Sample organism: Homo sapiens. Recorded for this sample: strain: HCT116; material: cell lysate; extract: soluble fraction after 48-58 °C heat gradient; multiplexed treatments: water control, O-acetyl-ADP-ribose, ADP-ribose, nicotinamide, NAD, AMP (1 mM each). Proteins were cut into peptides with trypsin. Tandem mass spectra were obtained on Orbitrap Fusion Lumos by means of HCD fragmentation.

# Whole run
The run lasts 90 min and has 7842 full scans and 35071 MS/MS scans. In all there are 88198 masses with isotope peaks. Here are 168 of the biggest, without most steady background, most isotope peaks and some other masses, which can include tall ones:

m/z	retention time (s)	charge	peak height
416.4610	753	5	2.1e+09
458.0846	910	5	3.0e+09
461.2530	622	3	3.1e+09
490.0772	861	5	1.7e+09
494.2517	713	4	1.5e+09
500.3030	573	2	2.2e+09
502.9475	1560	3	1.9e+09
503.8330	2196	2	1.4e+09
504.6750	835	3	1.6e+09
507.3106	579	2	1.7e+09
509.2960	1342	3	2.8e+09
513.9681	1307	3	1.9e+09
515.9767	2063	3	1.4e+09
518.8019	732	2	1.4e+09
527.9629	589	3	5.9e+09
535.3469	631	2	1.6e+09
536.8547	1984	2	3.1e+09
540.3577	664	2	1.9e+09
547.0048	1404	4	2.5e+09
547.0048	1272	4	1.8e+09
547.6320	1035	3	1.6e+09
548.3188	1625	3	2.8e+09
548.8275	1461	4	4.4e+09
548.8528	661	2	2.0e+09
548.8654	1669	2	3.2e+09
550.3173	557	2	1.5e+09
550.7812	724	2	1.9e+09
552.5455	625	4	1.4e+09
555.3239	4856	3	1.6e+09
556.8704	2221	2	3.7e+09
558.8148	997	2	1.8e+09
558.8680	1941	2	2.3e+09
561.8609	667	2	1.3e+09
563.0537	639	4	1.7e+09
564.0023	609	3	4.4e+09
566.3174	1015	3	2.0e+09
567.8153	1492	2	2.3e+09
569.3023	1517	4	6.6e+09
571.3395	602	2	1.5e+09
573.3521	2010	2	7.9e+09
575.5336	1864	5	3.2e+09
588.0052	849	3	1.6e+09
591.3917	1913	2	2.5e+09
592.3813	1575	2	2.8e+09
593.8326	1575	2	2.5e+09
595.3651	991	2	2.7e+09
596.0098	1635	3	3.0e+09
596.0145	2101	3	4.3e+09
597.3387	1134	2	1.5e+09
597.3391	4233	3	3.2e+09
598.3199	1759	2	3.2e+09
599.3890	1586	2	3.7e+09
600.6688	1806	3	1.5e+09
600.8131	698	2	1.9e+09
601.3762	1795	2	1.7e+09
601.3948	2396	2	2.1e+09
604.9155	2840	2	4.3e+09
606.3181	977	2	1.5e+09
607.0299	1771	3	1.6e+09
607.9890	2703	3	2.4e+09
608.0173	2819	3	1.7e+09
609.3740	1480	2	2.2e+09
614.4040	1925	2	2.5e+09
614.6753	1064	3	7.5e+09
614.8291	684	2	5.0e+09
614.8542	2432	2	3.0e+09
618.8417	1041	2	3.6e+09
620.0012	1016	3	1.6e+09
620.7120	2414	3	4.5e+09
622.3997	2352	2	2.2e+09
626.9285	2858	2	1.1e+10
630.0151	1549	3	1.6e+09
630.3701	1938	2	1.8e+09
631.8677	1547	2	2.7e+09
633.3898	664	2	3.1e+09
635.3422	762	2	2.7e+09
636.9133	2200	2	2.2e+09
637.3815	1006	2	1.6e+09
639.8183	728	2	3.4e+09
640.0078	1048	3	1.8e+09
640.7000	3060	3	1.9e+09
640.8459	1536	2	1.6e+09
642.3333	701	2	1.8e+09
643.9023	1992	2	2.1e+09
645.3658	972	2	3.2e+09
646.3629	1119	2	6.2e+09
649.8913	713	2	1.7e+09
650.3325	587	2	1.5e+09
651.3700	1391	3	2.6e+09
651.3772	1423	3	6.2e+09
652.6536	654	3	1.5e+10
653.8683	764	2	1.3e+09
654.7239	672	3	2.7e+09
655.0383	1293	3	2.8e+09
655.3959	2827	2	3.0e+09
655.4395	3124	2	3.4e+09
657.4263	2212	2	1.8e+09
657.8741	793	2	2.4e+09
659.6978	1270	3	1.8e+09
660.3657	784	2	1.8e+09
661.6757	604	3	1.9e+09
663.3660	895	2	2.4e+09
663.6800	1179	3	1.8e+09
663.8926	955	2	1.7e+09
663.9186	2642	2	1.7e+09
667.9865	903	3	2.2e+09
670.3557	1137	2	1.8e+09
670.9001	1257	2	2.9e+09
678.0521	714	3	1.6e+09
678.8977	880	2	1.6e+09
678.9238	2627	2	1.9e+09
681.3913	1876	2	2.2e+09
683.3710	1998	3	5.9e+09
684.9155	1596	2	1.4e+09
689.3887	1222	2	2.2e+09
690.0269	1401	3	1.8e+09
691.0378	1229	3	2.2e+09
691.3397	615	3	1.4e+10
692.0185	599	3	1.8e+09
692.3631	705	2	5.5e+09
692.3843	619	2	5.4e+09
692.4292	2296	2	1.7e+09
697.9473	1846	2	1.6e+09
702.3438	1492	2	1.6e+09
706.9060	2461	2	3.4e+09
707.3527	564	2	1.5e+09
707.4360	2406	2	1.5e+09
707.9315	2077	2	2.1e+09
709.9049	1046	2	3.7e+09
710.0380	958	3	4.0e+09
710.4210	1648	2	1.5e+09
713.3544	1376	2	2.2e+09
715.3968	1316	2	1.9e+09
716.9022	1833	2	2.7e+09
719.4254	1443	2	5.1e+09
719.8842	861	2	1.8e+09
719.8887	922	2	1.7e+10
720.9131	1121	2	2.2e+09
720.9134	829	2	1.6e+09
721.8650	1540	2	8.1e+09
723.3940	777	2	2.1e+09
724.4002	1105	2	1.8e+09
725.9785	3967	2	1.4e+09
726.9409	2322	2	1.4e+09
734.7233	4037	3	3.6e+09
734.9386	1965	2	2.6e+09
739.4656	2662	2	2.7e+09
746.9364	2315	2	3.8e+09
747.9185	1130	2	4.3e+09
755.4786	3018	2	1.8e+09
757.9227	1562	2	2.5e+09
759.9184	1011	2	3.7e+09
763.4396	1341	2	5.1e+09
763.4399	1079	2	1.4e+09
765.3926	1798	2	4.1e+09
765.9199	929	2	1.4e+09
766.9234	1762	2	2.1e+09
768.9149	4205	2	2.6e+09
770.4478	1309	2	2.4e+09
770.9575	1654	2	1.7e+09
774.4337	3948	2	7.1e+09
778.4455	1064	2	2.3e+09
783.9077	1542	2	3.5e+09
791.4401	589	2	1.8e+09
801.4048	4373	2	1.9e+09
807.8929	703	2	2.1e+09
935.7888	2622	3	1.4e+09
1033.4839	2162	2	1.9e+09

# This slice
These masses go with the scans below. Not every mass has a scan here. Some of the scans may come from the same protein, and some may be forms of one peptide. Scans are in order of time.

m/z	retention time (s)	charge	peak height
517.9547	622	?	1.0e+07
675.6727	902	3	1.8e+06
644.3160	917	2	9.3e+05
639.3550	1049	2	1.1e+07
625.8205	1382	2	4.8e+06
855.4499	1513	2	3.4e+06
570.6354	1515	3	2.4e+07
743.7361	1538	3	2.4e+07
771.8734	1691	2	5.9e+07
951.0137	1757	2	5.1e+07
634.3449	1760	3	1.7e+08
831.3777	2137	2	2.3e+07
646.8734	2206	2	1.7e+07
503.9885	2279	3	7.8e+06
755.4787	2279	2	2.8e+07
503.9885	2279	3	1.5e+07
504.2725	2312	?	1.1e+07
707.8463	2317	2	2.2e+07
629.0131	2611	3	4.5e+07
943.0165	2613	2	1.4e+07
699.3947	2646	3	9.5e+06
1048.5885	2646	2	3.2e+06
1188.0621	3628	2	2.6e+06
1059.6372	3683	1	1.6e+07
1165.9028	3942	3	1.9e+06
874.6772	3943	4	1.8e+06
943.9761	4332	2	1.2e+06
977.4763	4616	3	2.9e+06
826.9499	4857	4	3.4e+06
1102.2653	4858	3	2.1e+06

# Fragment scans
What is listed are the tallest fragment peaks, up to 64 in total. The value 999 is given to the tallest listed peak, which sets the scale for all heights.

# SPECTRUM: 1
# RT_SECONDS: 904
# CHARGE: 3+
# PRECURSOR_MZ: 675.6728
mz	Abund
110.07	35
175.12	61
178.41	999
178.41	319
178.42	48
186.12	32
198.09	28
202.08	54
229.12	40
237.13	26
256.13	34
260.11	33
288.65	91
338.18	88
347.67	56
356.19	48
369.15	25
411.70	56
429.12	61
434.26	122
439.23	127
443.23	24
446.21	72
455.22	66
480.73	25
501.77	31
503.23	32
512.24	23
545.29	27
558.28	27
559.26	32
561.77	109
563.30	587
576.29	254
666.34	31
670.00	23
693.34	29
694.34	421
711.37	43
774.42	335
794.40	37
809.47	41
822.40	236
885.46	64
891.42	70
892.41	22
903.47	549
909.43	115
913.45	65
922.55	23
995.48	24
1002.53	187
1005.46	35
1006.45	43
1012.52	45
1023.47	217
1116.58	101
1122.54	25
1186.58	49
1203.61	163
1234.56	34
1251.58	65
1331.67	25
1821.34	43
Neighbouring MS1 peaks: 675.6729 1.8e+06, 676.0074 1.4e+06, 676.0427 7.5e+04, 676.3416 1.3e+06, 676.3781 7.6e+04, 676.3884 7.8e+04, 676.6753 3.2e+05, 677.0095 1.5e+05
Proposed peptides:
* (+304.21)-EEMQSNVEVVHTYR [99%]
Annotation: 110.07 = imm(H); 175.12 = y1; 202.08 = int. SN; 229.12 = int. VE; 237.13 = int. VH; 260.11 = int. MQ; 288.65 = y4^2; 338.18 = y2; 434.26 = b1; 439.23 = y3; 443.23 = y7-H2O^2; 501.77 = y8^2; 545.29 = b2-H2O; 558.28 = y4-H2O; 559.26 = y4-NH3; 563.30 = b2; 576.29 = y4; 666.34 = y11^2; 670.00 = p-NH3^3; 694.34 = b3; 774.42 = y6; 794.40 = a4; 822.40 = b4; 885.46 = y7-H2O; 891.42 = b5-H2O; 892.41 = b5-NH3; 903.47 = y7; 909.43 = b5; 995.48 = a6; 1002.53 = y8; 1005.46 = b6-H2O; 1006.45 = b6-NH3; 1023.47 = b6; 1116.58 = y9; 1122.54 = b7; 1186.58 = y10-NH3; 1203.61 = y10; 1234.56 = b8-NH3; 1251.58 = b8; 1331.67 = y11

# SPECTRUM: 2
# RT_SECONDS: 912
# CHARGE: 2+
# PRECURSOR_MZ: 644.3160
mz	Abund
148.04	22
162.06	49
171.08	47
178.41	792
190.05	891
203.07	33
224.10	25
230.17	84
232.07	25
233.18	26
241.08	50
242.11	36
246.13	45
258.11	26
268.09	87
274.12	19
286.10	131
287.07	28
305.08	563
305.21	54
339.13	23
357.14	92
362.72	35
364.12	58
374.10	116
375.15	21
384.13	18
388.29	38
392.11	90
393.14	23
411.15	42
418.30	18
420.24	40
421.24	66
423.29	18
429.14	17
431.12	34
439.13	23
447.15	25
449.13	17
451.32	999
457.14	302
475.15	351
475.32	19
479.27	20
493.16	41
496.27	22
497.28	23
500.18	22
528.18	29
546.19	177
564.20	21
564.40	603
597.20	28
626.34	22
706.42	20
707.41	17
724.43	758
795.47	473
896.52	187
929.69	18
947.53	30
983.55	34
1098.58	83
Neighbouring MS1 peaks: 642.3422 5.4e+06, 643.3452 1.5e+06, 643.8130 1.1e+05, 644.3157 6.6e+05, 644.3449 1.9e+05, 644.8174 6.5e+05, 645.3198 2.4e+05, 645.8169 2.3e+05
Proposed peptides:
* (+42.01)-M(+15.99)DSTAC(+57.02)LK(+304.21) [99%]
Annotation: 162.06 = a1; 190.05 = b1; 203.07 = int. DS; 232.07 = int. AC(+57.02); 241.08 = b2-CH4SO; 246.13 = int. C(+57.02)L-CO; 274.12 = int. C(+57.02)L; 287.07 = b2-H2O; 305.08 = b2; 305.21 = intact tag; 364.12 = a3; 374.10 = b3-H2O; 375.15 = int. DSTA; 392.11 = b3; 451.32 = y1; 475.15 = b4-H2O; 493.16 = b4; 546.19 = b5-H2O; 564.20 = b5; 564.40 = y2; 706.42 = y3-H2O; 707.41 = y3-NH3; 724.43 = y3; 795.47 = y4; 896.52 = y5; 983.55 = y6; 1098.58 = y7

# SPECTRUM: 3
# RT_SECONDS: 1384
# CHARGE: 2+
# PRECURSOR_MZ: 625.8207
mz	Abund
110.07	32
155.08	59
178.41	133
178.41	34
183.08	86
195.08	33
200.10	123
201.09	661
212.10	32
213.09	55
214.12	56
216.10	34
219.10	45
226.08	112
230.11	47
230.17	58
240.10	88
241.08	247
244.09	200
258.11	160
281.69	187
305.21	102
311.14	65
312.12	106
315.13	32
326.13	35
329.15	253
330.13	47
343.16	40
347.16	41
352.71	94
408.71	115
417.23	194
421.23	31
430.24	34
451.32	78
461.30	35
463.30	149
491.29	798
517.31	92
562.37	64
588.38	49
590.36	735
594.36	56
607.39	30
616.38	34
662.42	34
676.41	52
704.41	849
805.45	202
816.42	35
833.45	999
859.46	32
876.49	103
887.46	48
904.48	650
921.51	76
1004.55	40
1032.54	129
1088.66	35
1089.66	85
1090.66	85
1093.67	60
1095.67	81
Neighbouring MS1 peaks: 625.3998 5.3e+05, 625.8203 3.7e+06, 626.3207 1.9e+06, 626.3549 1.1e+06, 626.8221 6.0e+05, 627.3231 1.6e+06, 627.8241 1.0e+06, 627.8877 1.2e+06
Proposed peptides:
* (+304.21)-WVNEAQEA [99%]
Annotation: 200.10 = int. AQ; 201.09 = y2-H2O; 214.12 = int. VN; 216.10 = int. NE-CO; 219.10 = y2; 226.08 = int. NE-H2O; 230.11 = int. QE-CO; 240.10 = int. QE-H2O; 244.09 = int. NE; 258.11 = int. QE; 305.21 = intact tag; 315.13 = int. NEA; 329.15 = y3-H2O; 330.13 = y3-NH3; 343.16 = int. VNE; 347.16 = y3; 463.30 = a1; 491.29 = b1; 562.37 = a2; 590.36 = b2; 676.41 = a3; 704.41 = b3; 805.45 = a4; 816.42 = b4-NH3; 833.45 = b4; 876.49 = a5; 887.46 = b5-NH3; 904.48 = b5; 1004.55 = a6; 1032.54 = b6

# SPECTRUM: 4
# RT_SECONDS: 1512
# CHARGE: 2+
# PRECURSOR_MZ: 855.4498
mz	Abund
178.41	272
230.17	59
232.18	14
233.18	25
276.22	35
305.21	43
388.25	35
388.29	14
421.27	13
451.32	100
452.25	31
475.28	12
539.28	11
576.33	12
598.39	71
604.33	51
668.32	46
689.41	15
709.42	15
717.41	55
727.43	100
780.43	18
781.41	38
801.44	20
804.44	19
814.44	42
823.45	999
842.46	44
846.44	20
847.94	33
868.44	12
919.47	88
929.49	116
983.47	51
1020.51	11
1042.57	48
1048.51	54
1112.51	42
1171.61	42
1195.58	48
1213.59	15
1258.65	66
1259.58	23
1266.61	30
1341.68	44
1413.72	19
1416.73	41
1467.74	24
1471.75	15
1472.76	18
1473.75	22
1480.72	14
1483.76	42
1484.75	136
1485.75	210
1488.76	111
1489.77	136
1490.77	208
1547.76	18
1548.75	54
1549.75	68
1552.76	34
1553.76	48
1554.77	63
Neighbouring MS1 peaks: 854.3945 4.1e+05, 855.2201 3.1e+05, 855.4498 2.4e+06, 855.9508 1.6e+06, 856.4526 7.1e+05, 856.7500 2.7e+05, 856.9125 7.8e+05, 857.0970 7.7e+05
Proposed peptides:
* (+304.21)-M(+15.99)SEISDEFK(+304.21) [99%]
Annotation: 305.21 = intact tag; 451.32 = y1; 452.25 = b1; 475.28 = b2-CH4SO; 539.28 = b2; 598.39 = y2; 604.33 = b3-CH4SO; 668.32 = b3; 709.42 = y3-H2O; 717.41 = b4-CH4SO; 727.43 = y3; 781.41 = b4; 804.44 = b5-CH4SO; 823.45 = p-CH4SO^2; 842.46 = y4; 846.44 = p-H2O^2; 868.44 = b5; 919.47 = b6-CH4SO; 929.49 = y5; 983.47 = b6; 1042.57 = y6; 1048.51 = b7-CH4SO; 1112.51 = b7; 1171.61 = y7; 1195.58 = b8-CH4SO; 1258.65 = y8; 1259.58 = b8

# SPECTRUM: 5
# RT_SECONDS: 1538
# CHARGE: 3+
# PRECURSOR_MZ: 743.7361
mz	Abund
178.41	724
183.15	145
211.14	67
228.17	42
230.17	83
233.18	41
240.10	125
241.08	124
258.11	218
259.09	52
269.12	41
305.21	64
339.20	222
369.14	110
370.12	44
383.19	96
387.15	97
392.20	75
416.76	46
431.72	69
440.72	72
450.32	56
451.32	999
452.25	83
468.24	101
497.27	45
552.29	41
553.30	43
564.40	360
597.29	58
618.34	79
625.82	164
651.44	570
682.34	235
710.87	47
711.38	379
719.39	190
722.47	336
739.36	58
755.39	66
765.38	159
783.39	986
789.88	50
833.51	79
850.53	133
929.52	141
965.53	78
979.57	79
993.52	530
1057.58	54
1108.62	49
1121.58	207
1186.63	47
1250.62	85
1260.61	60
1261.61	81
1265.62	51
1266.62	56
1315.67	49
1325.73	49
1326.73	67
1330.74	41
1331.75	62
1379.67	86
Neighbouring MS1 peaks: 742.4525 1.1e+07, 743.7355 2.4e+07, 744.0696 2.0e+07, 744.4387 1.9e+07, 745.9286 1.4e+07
Proposed peptides:
* (+304.21)-M(+15.99)TETPIQEEQASIK(+304.21) [99%]
Annotation: 183.15 = int. PI-CO; 211.14 = int. PI; 240.10 = int. QE-H2O; 241.08 = int. EE-H2O; 258.11 = int. QE; 259.09 = int. EE; 305.21 = intact tag; 339.20 = int. PIQ; 369.14 = int. QEE-H2O; 387.15 = int. QEE; 416.76 = y5-H2O^2; 451.32 = y1; 452.25 = b1; 468.24 = int. PIQE; 553.30 = b2; 564.40 = y2; 597.29 = int. PIQEE; 618.34 = b3-CH4SO; 651.44 = y3; 682.34 = b3; 719.39 = b4-CH4SO; 722.47 = y4; 755.39 = a4; 765.38 = b4-H2O; 783.39 = b4; 833.51 = y5-NH3; 850.53 = y5; 929.52 = b6-CH4SO; 965.53 = a6; 979.57 = y6; 993.52 = b6; 1057.58 = b7-CH4SO; 1108.62 = y7; 1121.58 = b7; 1186.63 = b8-CH4SO; 1250.62 = b8; 1315.67 = b9-CH4SO; 1331.75 = y9-H2O; 1379.67 = b9

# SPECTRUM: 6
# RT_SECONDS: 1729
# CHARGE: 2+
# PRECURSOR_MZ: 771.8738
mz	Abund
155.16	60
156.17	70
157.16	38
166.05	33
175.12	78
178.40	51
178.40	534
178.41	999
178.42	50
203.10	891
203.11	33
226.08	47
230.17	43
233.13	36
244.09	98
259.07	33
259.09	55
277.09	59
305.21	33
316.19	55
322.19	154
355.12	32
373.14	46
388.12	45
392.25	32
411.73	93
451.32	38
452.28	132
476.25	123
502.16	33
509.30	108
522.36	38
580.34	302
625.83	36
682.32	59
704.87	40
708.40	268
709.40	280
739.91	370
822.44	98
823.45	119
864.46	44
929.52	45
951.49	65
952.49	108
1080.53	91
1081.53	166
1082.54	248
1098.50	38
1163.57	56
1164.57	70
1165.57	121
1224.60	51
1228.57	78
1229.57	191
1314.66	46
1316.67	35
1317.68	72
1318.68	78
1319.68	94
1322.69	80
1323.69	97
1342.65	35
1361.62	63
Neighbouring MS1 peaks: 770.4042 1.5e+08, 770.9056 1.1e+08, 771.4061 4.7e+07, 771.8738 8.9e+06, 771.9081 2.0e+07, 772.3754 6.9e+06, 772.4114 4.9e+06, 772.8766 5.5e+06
Proposed peptides:
* (+304.21)-FGAQNEEM(+15.99)LPS [99%]
Annotation: 203.10 = y2; 305.21 = intact tag; 316.19 = y3; 355.12 = int. NEE-H2O; 373.14 = int. NEE; 452.28 = b1; 509.30 = b2; 580.34 = b3; 708.40 = b4; 822.44 = b5; 951.49 = b6; 1080.53 = b7; 1163.57 = b8-CH4SO; 1164.57 = b8-CH4SO+i

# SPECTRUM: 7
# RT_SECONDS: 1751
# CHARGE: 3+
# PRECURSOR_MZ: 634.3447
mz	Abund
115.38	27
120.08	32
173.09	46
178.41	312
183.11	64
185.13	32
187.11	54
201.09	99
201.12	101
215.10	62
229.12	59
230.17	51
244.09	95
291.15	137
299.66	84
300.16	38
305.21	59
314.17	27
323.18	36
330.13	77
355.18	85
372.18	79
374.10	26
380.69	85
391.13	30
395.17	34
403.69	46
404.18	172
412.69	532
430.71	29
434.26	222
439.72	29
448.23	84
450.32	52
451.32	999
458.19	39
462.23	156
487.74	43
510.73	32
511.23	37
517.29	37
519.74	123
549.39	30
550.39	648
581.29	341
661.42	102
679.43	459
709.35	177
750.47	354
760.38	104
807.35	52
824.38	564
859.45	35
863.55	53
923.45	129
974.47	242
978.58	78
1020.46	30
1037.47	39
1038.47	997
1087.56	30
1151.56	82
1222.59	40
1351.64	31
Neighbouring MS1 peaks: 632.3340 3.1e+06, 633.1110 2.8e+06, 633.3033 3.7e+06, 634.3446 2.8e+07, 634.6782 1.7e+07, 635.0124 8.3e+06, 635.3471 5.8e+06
Proposed peptides:
* (+304.21)-EM(+15.99)QDVDLAEVK(+304.21) [99%]
Annotation: 173.09 = int. AE-CO; 185.13 = int. LA; 187.11 = int. DV-CO; 201.09 = int. AE; 201.12 = int. DL-CO; 215.10 = int. DV; 229.12 = int. DL; 244.09 = int. QD; 300.16 = int. DLA; 305.21 = intact tag; 314.17 = int. LAE; 330.13 = int. DVD; 391.13 = int. M(+15.99)QD; 434.26 = b1; 451.32 = y1; 458.19 = int. QDVD; 517.29 = b2-CH4SO; 550.39 = y2; 581.29 = b2; 661.42 = y3-H2O; 679.43 = y3; 709.35 = b3; 750.47 = y4; 760.38 = b4-CH4SO; 807.35 = b4-NH3; 824.38 = b4; 859.45 = b5-CH4SO; 863.55 = y5; 923.45 = b5; 974.47 = b6-CH4SO; 978.58 = y6; 1020.46 = b6-H2O; 1038.47 = b6; 1087.56 = b7-CH4SO; 1151.56 = b7; 1222.59 = b8; 1351.64 = b9

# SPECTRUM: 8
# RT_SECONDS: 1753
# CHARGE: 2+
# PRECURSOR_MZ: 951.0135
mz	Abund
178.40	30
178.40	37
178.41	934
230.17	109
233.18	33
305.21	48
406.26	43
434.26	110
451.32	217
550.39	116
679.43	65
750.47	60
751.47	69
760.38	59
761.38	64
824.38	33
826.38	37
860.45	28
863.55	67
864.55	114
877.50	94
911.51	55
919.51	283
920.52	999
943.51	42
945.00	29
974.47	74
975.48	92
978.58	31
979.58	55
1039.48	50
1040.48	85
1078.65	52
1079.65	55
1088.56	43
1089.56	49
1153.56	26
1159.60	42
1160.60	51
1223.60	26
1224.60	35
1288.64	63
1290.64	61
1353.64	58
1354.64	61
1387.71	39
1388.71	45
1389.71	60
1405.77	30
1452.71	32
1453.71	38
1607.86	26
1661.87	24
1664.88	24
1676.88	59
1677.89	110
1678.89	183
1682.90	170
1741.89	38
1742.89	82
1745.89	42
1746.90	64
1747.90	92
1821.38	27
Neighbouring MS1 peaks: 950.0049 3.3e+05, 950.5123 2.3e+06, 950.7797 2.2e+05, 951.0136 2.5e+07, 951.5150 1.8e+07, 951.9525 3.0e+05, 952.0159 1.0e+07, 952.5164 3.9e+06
The same neutral mass as scan 7, at another charge and at about the same time. The peaks in common include scan 7's b1, b4, y1, y2, y3, y4, y5 and y6.
Proposed peptides:
* (+304.21)-EM(+15.99)QDVDLAEVK(+304.21) [90%]
Annotation: 305.21 = intact tag; 406.26 = a1; 434.26 = b1; 451.32 = y1; 550.39 = y2; 679.43 = y3; 750.47 = y4; 760.38 = b4-CH4SO; 824.38 = b4; 863.55 = y5; 974.47 = b6-CH4SO; 978.58 = y6

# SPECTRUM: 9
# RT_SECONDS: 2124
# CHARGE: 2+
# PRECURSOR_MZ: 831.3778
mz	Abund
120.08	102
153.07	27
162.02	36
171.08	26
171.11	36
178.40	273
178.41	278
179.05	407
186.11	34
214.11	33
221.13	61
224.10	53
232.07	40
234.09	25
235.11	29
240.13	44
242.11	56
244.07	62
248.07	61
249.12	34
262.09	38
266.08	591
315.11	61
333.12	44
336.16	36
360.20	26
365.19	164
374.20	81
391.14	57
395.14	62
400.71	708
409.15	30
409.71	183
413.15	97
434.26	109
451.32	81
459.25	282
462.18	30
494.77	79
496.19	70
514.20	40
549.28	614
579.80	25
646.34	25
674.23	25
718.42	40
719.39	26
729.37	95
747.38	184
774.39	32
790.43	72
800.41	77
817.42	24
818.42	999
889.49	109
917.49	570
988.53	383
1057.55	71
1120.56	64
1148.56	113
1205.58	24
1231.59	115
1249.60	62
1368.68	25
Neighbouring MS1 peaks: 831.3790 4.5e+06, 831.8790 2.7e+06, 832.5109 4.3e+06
Proposed peptides:
* (+304.21)-EDPTAVAC(+57.02)TFSC(+57.02) [99%]
Annotation: 120.08 = imm(F); 171.11 = int. AV; 179.05 = y1; 221.13 = int. TF-CO; 232.07 = int. AC(+57.02); 234.09 = int. C(+57.02)T-CO; 235.11 = int. FS; 244.07 = int. C(+57.02)T-H2O; 248.07 = y2-H2O; 249.12 = int. TF; 262.09 = int. C(+57.02)T; 266.08 = y2; 315.11 = int. AC(+57.02)T-H2O; 333.12 = int. AC(+57.02)T; 336.16 = int. TFS; 391.14 = int. C(+57.02)TF-H2O; 395.14 = y3-H2O; 409.15 = int. C(+57.02)TF; 413.15 = y3; 434.26 = b1; 496.19 = y4-H2O; 514.20 = y4; 549.28 = b2; 646.34 = b3; 674.23 = y5; 719.39 = a4; 729.37 = b4-H2O; 747.38 = b4; 790.43 = a5; 800.41 = b5-H2O; 818.42 = b5; 889.49 = a6; 917.49 = b6; 988.53 = b7; 1120.56 = a8; 1148.56 = b8; 1231.59 = b9-H2O; 1249.60 = b9

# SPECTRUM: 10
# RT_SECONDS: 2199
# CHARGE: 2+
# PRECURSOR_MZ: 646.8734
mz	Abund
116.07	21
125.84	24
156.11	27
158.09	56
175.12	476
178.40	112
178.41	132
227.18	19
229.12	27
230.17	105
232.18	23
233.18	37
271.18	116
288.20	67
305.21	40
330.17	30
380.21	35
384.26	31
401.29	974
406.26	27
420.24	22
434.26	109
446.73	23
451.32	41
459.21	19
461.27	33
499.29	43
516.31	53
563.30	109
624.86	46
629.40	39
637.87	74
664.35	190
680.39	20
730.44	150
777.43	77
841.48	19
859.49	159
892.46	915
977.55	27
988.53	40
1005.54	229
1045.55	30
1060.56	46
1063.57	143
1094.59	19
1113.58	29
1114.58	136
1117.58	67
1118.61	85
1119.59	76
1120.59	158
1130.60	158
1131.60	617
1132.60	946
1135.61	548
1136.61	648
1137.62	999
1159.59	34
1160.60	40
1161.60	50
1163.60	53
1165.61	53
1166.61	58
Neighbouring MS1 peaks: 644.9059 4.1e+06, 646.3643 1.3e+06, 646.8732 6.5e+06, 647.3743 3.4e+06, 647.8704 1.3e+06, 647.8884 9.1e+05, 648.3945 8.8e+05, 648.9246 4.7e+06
Proposed peptides:
* (+304.21)-EETIDILR [99%]
Annotation: 158.09 = y1-NH3; 175.12 = y1; 227.18 = int. IL; 229.12 = int. ID; 271.18 = y2-NH3; 288.20 = y2; 305.21 = intact tag; 330.17 = int. TID; 384.26 = y3-NH3; 401.29 = y3; 406.26 = a1; 434.26 = b1; 459.21 = int. ETID; 499.29 = y4-NH3; 516.31 = y4; 563.30 = b2; 629.40 = y5; 637.87 = p-H2O^2; 664.35 = b3; 730.44 = y6; 777.43 = b4; 841.48 = y7-H2O; 859.49 = y7; 892.46 = b5; 977.55 = a6; 1005.54 = b6

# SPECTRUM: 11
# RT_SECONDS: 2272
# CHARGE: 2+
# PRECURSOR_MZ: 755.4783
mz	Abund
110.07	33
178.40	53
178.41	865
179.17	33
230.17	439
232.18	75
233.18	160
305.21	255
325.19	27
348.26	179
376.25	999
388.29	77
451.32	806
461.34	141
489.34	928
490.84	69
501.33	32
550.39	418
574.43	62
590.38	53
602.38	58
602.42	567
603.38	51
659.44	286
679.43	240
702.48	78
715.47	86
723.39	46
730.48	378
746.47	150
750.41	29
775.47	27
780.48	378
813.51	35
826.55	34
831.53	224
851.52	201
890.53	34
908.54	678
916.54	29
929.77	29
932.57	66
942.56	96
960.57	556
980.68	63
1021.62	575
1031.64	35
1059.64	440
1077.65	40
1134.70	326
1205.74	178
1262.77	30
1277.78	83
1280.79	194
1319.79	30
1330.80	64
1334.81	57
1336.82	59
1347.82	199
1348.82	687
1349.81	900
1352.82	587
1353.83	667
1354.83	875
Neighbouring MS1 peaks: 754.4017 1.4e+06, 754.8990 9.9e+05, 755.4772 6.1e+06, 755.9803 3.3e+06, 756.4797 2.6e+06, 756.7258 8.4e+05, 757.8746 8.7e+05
Proposed peptides:
* (+304.21)-AILGATEVK(+304.21) [99%]
Annotation: 305.21 = intact tag; 348.26 = a1; 376.25 = b1; 451.32 = y1; 461.34 = a2; 489.34 = b2; 550.39 = y2; 574.43 = a3; 602.42 = b3; 659.44 = b4; 679.43 = y3; 702.48 = a5; 730.48 = b5; 746.47 = p-H2O^2; 780.48 = y4; 813.51 = b6-H2O; 831.53 = b6; 851.52 = y5; 890.53 = y6-H2O; 908.54 = y6; 932.57 = a7; 942.56 = b7-H2O; 960.57 = b7; 1021.62 = y7; 1031.64 = a8; 1059.64 = b8; 1134.70 = y8

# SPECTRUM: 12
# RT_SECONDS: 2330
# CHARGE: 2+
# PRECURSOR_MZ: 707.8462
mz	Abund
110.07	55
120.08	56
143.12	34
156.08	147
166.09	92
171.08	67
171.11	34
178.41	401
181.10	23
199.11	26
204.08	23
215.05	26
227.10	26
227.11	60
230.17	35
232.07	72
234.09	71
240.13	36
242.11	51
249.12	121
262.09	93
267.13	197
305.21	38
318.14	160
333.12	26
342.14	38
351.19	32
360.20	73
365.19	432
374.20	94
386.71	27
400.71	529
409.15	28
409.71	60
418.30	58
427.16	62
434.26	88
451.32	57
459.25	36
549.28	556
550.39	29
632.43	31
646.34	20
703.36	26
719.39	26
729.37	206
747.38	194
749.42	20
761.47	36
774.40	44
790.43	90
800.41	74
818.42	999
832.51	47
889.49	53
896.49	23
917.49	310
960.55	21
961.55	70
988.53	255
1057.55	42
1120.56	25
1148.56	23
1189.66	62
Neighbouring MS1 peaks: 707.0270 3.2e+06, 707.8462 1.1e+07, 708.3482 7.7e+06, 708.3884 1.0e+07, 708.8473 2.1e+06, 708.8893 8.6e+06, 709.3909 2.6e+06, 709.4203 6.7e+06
Relative to scan 9, the neutral mass is about 247.06 Da lighter. The peaks in common include that scan's b1, b2, b3, b4, b5, b6, b7 and b8. Moved by the same mass: that scan's y3 to 166.09 (y1 here), y4 to 267.13 (y2 here), y5 to 427.16 (y3 here).
Proposed peptides:
* (+304.21)-EDPTAVAC(+57.02)TF [99%]
Annotation: 120.08 = imm(F); 143.12 = int. AV-CO; 166.09 = y1; 171.11 = int. AV; 181.10 = int. PT-H2O; 199.11 = int. PT; 204.08 = int. AC(+57.02)-CO; 232.07 = int. AC(+57.02); 234.09 = int. C(+57.02)T-CO; 249.12 = y2-H2O; 262.09 = int. C(+57.02)T; 267.13 = y2; 305.21 = intact tag; 333.12 = int. AC(+57.02)T; 409.15 = y3-H2O; 427.16 = y3; 434.26 = b1; 549.28 = b2; 646.34 = b3; 719.39 = a4; 729.37 = b4-H2O; 747.38 = b4; 790.43 = a5; 800.41 = b5-H2O; 818.42 = b5; 889.49 = a6; 917.49 = b6; 988.53 = b7; 1120.56 = a8; 1148.56 = b8

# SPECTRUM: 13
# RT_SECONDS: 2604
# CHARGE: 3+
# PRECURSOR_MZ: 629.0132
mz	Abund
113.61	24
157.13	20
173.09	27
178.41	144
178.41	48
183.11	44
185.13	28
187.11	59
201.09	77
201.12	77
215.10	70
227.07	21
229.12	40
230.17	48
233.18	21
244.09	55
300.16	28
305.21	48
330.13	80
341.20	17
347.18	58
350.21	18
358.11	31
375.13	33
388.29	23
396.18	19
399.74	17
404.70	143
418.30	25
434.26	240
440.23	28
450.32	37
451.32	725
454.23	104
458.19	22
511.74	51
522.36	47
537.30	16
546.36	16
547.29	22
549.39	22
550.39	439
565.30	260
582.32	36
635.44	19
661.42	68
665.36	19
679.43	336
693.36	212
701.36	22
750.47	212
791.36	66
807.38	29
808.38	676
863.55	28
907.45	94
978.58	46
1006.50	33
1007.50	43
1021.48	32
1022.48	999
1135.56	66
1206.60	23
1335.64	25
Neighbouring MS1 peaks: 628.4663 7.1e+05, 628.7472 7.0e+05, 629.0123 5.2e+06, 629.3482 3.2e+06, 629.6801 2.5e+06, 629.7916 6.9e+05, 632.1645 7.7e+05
Against scan 7, the neutral mass is about 15.99 Da lighter. Recurring here: scan 7's b1, y1, y2, y3, y4, y5 and y6. Shifted by that mass: scan 7's b2 to 565.30, b3 to 693.36, b4 to 808.38, b5 to 907.45, b6 to 1022.48.
Proposed peptides:
* (+304.21)-EMQDVDLAEVK(+304.21) [99%]
Annotation: 157.13 = int. LA-CO; 173.09 = int. AE-CO; 185.13 = int. LA; 187.11 = int. DV-CO; 201.09 = int. AE; 201.12 = int. DL-CO; 215.10 = int. DV; 229.12 = int. DL; 244.09 = int. QD; 300.16 = int. DLA; 305.21 = intact tag; 330.13 = int. DVD; 375.13 = int. MQD; 434.26 = b1; 451.32 = y1; 458.19 = int. QDVD; 537.30 = a2; 547.29 = b2-H2O; 550.39 = y2; 565.30 = b2; 661.42 = y3-H2O; 665.36 = a3; 679.43 = y3; 693.36 = b3; 750.47 = y4; 791.36 = b4-NH3; 808.38 = b4; 863.55 = y5; 907.45 = b5; 978.58 = y6; 1022.48 = b6; 1135.56 = b7; 1206.60 = b8; 1335.64 = b9

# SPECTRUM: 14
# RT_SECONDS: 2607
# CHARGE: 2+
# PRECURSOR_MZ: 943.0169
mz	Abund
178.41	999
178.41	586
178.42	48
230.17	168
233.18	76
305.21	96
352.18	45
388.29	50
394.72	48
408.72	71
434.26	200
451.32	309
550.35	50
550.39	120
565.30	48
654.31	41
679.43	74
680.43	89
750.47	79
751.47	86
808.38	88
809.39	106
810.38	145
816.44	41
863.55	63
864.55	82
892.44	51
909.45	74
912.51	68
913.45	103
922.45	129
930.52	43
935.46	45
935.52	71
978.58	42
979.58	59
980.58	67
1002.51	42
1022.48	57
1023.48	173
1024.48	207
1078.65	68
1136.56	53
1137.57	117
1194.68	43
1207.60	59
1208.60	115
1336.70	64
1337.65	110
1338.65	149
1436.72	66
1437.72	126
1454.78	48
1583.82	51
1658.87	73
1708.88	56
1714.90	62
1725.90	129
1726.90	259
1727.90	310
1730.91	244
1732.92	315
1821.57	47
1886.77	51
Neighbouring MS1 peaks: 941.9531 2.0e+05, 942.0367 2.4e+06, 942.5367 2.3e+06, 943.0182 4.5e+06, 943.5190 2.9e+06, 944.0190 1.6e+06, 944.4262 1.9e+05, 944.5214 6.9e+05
Same neutral mass as scan 13, at another charge and at about the same time. The peaks in common include that scan's b4, b6, y1, y2, y3, y4, y5 and y6.
Proposed peptides:
* (+304.21)-EMQDVDLAEVK(+304.21) [90%]
Annotation: 305.21 = intact tag; 434.26 = b1; 451.32 = y1; 550.39 = y2; 565.30 = b2; 679.43 = y3; 750.47 = y4; 808.38 = b4; 863.55 = y5; 978.58 = y6; 1022.48 = b6

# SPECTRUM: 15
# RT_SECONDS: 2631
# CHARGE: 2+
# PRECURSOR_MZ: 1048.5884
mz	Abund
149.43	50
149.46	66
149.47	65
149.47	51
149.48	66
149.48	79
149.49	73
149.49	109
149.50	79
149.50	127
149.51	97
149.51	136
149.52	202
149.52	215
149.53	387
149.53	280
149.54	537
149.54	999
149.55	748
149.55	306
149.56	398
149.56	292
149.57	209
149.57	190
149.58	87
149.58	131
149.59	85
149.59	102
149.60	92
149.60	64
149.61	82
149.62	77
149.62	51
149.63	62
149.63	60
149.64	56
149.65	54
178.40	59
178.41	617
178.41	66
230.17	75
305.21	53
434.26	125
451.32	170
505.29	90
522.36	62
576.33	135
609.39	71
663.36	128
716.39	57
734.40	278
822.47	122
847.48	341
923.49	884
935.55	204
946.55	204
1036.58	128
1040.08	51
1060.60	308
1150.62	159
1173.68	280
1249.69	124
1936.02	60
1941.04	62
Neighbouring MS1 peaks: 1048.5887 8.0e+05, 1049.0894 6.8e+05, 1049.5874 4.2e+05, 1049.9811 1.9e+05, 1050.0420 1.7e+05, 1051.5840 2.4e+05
Proposed peptides:
* (+304.21)-EAASAIVNLPGC(+57.02)SAK(+304.21) [99%]
Annotation: 305.21 = intact tag; 434.26 = b1; 451.32 = y1; 505.29 = b2; 522.36 = y2; 576.33 = b3; 609.39 = y3; 663.36 = b4; 716.39 = b5-H2O; 734.40 = b5; 847.48 = b6; 923.49 = y6; 946.55 = b7; 1036.58 = y7; 1040.08 = p-NH3^2; 1060.60 = b8; 1150.62 = y8; 1173.68 = b9; 1249.69 = y9

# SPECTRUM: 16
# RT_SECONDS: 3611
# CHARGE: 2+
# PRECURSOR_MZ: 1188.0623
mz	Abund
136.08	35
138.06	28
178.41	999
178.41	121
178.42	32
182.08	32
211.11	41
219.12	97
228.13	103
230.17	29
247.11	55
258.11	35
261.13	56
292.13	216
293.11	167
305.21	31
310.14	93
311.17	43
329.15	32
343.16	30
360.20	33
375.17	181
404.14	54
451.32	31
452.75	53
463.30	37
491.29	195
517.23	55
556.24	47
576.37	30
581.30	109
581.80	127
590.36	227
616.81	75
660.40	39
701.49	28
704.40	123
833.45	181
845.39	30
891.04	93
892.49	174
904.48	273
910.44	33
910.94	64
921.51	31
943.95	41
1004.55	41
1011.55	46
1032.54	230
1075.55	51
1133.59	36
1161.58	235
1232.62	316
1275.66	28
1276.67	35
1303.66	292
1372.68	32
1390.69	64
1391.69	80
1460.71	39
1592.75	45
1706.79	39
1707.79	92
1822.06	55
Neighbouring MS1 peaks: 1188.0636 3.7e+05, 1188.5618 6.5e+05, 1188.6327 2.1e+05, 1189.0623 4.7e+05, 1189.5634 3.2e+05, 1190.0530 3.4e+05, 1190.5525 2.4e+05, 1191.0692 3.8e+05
Against scan 3, this peptide measures about 1124.48 Da heavier. Shared peaks include that scan's b1, b2, b3, b4, b5 and b6.
Proposed peptides:
* (+304.21)-WVNEAQEAASSDNIM(+15.99)VQY [99%]
Annotation: 136.08 = imm(Y); 182.08 = y1; 219.12 = int. M(+15.99)V-CO; 228.13 = int. NI; 247.11 = int. M(+15.99)V; 258.11 = int. QE; 261.13 = int. IM(+15.99); 292.13 = y2-H2O; 293.11 = y2-NH3; 305.21 = intact tag; 310.14 = y2; 329.15 = int. EAQ; 343.16 = int. VNE; 360.20 = int. IM(+15.99)V; 375.17 = int. NIM(+15.99); 404.14 = int. SSDN; 463.30 = a1; 491.29 = b1; 556.24 = y4; 590.36 = b2; 704.40 = b3; 833.45 = b4; 904.48 = b5; 1004.55 = a6; 1032.54 = b6; 1133.59 = a7; 1161.58 = b7; 1232.62 = b8; 1275.66 = a9; 1276.67 = a9+i; 1303.66 = b9; 1372.68 = b10-H2O; 1390.69 = b10; 1391.69 = b10+i; 1592.75 = b12; 1706.79 = b13

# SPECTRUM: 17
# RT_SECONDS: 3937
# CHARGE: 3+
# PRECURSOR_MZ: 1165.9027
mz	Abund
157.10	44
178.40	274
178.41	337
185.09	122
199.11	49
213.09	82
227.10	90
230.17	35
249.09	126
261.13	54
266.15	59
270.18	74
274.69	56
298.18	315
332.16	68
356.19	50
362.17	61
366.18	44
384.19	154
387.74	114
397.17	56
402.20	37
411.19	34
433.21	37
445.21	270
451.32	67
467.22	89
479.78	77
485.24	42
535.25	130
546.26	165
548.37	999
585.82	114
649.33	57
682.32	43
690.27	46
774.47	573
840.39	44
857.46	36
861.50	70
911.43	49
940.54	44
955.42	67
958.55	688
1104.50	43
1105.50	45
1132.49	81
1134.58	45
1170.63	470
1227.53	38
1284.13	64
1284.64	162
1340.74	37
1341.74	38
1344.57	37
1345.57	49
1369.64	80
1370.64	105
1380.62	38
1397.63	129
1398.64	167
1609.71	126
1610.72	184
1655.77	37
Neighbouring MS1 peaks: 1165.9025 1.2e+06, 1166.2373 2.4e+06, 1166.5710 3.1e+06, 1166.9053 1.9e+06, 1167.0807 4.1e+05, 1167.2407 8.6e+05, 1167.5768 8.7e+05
Proposed peptides:
* (+42.01)-AALM(+15.99)TPGTGAPPAPGDFSGEGSQGLPDPSPEPK(+304.21) [90%]
Annotation: 157.10 = a2; 185.09 = b2; 199.11 = int. TP; 213.09 = int. PD; 227.10 = int. PE; 249.09 = int. M(+15.99)T; 261.13 = int. LM(+15.99); 266.15 = int. APP; 270.18 = a3; 274.69 = y2^2; 298.18 = b3; 332.16 = int. ALM(+15.99); 362.17 = int. LM(+15.99)T; 384.19 = int. PGTGA; 387.74 = y4^2; 397.17 = int. PDPS; 411.19 = int. PSPE; 433.21 = int. ALM(+15.99)T; 445.21 = b4; 451.32 = y1; 479.78 = y6^2; 535.25 = int. PPAPGD; 546.26 = b5; 548.37 = y2; 585.82 = y8^2; 682.32 = b7-H2O; 774.47 = y4; 840.39 = b9-H2O; 861.50 = y5; 911.43 = b10-H2O; 940.54 = y6-H2O; 958.55 = y6; 1170.63 = y8; 1284.13 = y23^2; 1284.64 = y23^2+i; 1340.74 = y10; 1341.74 = y10+i

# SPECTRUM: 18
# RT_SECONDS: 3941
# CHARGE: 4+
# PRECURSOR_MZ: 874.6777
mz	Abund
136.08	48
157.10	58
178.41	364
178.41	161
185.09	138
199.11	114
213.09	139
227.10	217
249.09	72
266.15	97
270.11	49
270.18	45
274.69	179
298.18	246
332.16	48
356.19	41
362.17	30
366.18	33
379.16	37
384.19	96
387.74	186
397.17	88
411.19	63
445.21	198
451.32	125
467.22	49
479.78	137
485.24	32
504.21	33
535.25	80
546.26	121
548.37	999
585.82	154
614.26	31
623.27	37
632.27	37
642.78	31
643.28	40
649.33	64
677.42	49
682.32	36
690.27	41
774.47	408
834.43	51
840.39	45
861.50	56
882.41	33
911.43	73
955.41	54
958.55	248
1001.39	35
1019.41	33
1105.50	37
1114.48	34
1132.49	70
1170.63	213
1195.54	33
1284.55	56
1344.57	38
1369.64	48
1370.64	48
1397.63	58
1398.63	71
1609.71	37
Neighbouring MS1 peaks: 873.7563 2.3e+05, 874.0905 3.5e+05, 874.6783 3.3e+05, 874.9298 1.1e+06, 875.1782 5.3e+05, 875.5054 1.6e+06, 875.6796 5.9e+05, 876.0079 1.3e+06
Same neutral mass as scan 17, in a different charge state and at about the same time. Shared peaks include that scan's y2^2, y4, y4^2, y5, y6, y6^2, y8 and y8^2.
Proposed peptides:
* (+42.01)-AALM(+15.99)TPGTGAPPAPGDFSGEGSQGLPDPSPEPK(+304.21) [90%]
Annotation: 157.10 = a2; 185.09 = b2; 199.11 = int. TP; 213.09 = int. PD; 227.10 = int. PE; 249.09 = int. M(+15.99)T; 266.15 = int. APP; 270.11 = int. PGD; 270.18 = a3; 274.69 = y2^2; 298.18 = b3; 332.16 = int. ALM(+15.99); 362.17 = int. LM(+15.99)T; 384.19 = int. PGTGA; 387.74 = y4^2; 397.17 = int. PDPS; 411.19 = int. PSPE; 445.21 = b4; 451.32 = y1; 479.78 = y6^2; 504.21 = int. PGDFS; 535.25 = int. PPAPGD; 546.26 = b5; 548.37 = y2; 585.82 = y8^2; 623.27 = int. PDPSPE; 677.42 = y3; 682.32 = b7-H2O; 774.47 = y4; 840.39 = b9-H2O; 861.50 = y5; 911.43 = b10-H2O; 958.55 = y6; 1170.63 = y8

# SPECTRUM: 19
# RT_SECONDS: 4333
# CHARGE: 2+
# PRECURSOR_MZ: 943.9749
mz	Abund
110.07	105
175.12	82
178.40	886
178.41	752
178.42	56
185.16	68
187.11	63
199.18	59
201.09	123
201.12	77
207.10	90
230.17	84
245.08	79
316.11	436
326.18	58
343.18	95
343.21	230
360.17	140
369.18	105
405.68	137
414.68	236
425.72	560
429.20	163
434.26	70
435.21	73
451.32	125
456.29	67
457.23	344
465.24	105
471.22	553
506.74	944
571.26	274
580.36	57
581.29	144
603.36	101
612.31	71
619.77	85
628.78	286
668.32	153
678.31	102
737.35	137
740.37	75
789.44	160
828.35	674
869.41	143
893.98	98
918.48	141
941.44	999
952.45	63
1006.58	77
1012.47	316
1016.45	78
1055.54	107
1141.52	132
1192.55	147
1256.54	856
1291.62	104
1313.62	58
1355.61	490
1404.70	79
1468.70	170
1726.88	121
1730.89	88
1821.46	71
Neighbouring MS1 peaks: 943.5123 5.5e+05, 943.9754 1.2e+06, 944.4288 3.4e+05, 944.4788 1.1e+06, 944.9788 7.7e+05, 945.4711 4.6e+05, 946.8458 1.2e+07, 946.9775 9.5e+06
Proposed peptides:
* (+304.21)-EM(+15.99)SC(+57.02)IAEDVIIVTS [99%]
Annotation: 207.10 = y2; 316.11 = int. AED; 429.20 = int. IAED; 434.26 = b1; 457.23 = int. EDVI; 581.29 = b2; 668.32 = b3; 828.35 = b4; 941.44 = b5; 1012.47 = b6; 1141.52 = b7; 1192.55 = b8-CH4SO; 1256.54 = b8; 1291.62 = b9-CH4SO; 1355.61 = b9; 1404.70 = b10-CH4SO; 1468.70 = b10

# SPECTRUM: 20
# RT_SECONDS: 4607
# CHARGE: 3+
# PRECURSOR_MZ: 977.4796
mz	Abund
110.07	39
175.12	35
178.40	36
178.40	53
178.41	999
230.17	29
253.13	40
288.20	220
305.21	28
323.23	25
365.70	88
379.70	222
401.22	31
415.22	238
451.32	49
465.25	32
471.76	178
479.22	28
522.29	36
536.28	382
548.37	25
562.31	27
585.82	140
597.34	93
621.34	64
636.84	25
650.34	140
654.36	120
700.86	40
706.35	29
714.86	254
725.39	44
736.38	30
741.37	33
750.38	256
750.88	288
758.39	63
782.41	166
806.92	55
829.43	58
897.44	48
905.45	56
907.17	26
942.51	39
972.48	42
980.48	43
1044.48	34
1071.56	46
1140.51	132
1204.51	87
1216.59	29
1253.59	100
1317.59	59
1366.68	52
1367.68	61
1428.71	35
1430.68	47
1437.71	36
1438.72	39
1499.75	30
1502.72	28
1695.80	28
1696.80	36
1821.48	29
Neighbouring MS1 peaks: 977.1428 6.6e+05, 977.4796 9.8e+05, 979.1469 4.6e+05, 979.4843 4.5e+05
Proposed peptides:
* (+304.21)-C(+57.02)VGHALEVEEALLC(+57.02)M(+15.99)DGAGPPDLR with an M+1 precursor [99%]
Annotation: 110.07 = imm(H); 175.12 = y1; 288.20 = y2; 305.21 = intact tag; 379.70 = b4^2; 415.22 = b5^2; 465.25 = b1; 471.76 = b6^2; 536.28 = b7^2; 585.82 = b8^2; 597.34 = y5; 621.34 = b3; 650.34 = b9^2; 654.36 = y6; 714.86 = b10^2; 725.39 = y7; 741.37 = b11-H2O^2; 750.38 = b11^2; 750.88 = b11^2+i; 758.39 = b4; 782.41 = y8; 806.92 = b12^2; 829.43 = b5; 897.44 = y9; 942.51 = b6; 980.48 = y10-CH4SO; 1044.48 = y10; 1071.56 = b7; 1140.51 = y11-CH4SO; 1204.51 = y11; 1253.59 = y12-CH4SO; 1317.59 = y12; 1366.68 = y13-CH4SO; 1367.68 = y13-CH4SO+i; 1428.71 = b10; 1430.68 = y13; 1437.71 = y14-CH4SO; 1438.72 = y14-CH4SO+i; 1499.75 = b11; 1695.80 = y16-CH4SO; 1696.80 = y16-CH4SO+i

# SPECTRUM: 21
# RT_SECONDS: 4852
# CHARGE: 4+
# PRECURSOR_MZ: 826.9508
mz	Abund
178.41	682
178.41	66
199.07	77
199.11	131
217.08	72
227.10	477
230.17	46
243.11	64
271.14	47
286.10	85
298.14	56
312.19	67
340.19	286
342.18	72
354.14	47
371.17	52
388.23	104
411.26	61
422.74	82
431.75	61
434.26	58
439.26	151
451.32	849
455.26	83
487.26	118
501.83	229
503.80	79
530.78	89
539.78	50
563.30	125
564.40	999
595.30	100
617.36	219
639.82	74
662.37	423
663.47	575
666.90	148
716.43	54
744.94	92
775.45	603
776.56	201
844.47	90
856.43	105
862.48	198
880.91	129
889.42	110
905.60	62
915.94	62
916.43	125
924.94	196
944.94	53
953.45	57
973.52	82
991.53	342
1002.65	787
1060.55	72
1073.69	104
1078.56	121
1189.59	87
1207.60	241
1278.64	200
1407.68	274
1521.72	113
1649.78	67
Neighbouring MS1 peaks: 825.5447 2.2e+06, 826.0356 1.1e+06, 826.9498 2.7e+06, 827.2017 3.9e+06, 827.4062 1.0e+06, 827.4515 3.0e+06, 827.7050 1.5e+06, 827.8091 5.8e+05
Proposed peptides:
* (+304.21)-EEVLSESEAENQQAGAAALAPEIVIK(+304.21) [99%]
Annotation: 199.07 = int. SE-H2O; 199.11 = int. PE-CO; 217.08 = int. SE; 227.10 = int. PE; 243.11 = int. NQ; 271.14 = int. AGAA; 298.14 = int. APE; 340.19 = int. PEI; 371.17 = int. NQQ; 434.26 = b1; 439.26 = int. PEIV; 451.32 = y1; 501.83 = y6^2; 563.30 = b2; 564.40 = y2; 662.37 = b3; 663.47 = y3; 775.45 = b4; 776.56 = y4; 844.47 = b5-H2O; 862.48 = b5; 905.60 = y5; 973.52 = b6-H2O; 991.53 = b6; 1002.65 = y6; 1060.55 = b7-H2O; 1073.69 = y7; 1078.56 = b7; 1189.59 = b8-H2O; 1207.60 = b8; 1278.64 = b9; 1407.68 = b10; 1521.72 = b11; 1649.78 = b12

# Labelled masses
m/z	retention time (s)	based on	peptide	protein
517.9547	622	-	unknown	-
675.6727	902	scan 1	(+304.21)-EEMQSNVEVVHTYR	NDRG1
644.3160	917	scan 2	(+42.01)-M(+15.99)DSTAC(+57.02)LK(+304.21)	CIP2A
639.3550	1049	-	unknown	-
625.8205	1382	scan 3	(+304.21)-WVNEAQEA	COPG1
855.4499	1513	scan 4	(+304.21)-M(+15.99)SEISDEFK(+304.21)	COPG1
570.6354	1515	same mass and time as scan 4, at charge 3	(+304.21)-M(+15.99)SEISDEFK(+304.21)	COPG1
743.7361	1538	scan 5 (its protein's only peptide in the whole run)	(+304.21)-M(+15.99)TETPIQEEQASIK(+304.21)	RANBP10 (rests on one peptide)
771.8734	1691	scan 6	(+304.21)-FGAQNEEM(+15.99)LPS	COPG1
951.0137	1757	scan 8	(+304.21)-EM(+15.99)QDVDLAEVK(+304.21)	NDRG1
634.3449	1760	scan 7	(+304.21)-EM(+15.99)QDVDLAEVK(+304.21)	NDRG1
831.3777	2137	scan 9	(+304.21)-EDPTAVAC(+57.02)TFSC(+57.02)	COPG1
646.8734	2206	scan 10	(+304.21)-EETIDILR	CIP2A
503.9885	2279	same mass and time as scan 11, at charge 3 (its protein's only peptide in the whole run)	(+304.21)-AILGATEVK(+304.21)	FUCA2 (rests on one peptide)
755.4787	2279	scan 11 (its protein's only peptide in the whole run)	(+304.21)-AILGATEVK(+304.21)	FUCA2 (rests on one peptide)
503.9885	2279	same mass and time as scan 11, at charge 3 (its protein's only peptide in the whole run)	(+304.21)-AILGATEVK(+304.21)	FUCA2 (rests on one peptide)
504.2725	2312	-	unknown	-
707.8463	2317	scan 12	(+304.21)-EDPTAVAC(+57.02)TF	COPG1
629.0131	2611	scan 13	(+304.21)-EMQDVDLAEVK(+304.21)	NDRG1
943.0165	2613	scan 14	(+304.21)-EMQDVDLAEVK(+304.21)	NDRG1
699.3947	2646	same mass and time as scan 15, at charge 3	(+304.21)-EAASAIVNLPGC(+57.02)SAK(+304.21)	COPG1
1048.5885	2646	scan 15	(+304.21)-EAASAIVNLPGC(+57.02)SAK(+304.21)	COPG1
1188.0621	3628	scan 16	(+304.21)-WVNEAQEAASSDNIM(+15.99)VQY	COPG1
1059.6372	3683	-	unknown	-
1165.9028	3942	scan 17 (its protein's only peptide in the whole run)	(+42.01)-AALM(+15.99)TPGTGAPPAPGDFSGEGSQGLPDPSPEPK(+304.21)	TYMP (rests on one peptide)
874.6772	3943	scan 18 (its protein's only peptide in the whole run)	(+42.01)-AALM(+15.99)TPGTGAPPAPGDFSGEGSQGLPDPSPEPK(+304.21)	TYMP (rests on one peptide)
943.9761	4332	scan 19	(+304.21)-EM(+15.99)SC(+57.02)IAEDVIIVTS	COPG1
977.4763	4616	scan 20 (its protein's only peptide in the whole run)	(+304.21)-C(+57.02)VGHALEVEEALLC(+57.02)M(+15.99)DGAGPPDLR with an M+1 precursor	TYMP (rests on one peptide)
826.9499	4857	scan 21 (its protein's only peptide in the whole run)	(+304.21)-EEVLSESEAENQQAGAAALAPEIVIK(+304.21)	ANAPC4 (rests on one peptide)
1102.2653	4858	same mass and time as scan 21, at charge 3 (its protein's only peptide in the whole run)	(+304.21)-EEVLSESEAENQQAGAAALAPEIVIK(+304.21)	ANAPC4 (rests on one peptide)

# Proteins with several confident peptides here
- Scans 1, 7, 8, 13 and 14: 2 peptides of Protein NDRG1 (NDRG1, Q92597). These scans cover residues 4-14 and 199-212 of its 394 residues.
- Scans 2 and 10: 2 peptides of Protein CIP2A (CIP2A, Q8TCG1). These scans cover residues 1-8 and 826-833 of its 905 residues.
- Scans 3, 4, 6, 9, 12, 15, 16 and 19: 8 peptides of Coatomer subunit gamma-1 (COPG1, Q9Y678). These scans cover residues 94-107, 177-194, 269-283, 368-376, 498-508 and 715-726 of its 874 residues.
- Scans 17, 18 and 20: 2 peptides of Thymidine phosphorylase (TYMP, P19971). These scans cover residues 2-34 and 280-303 of its 482 residues.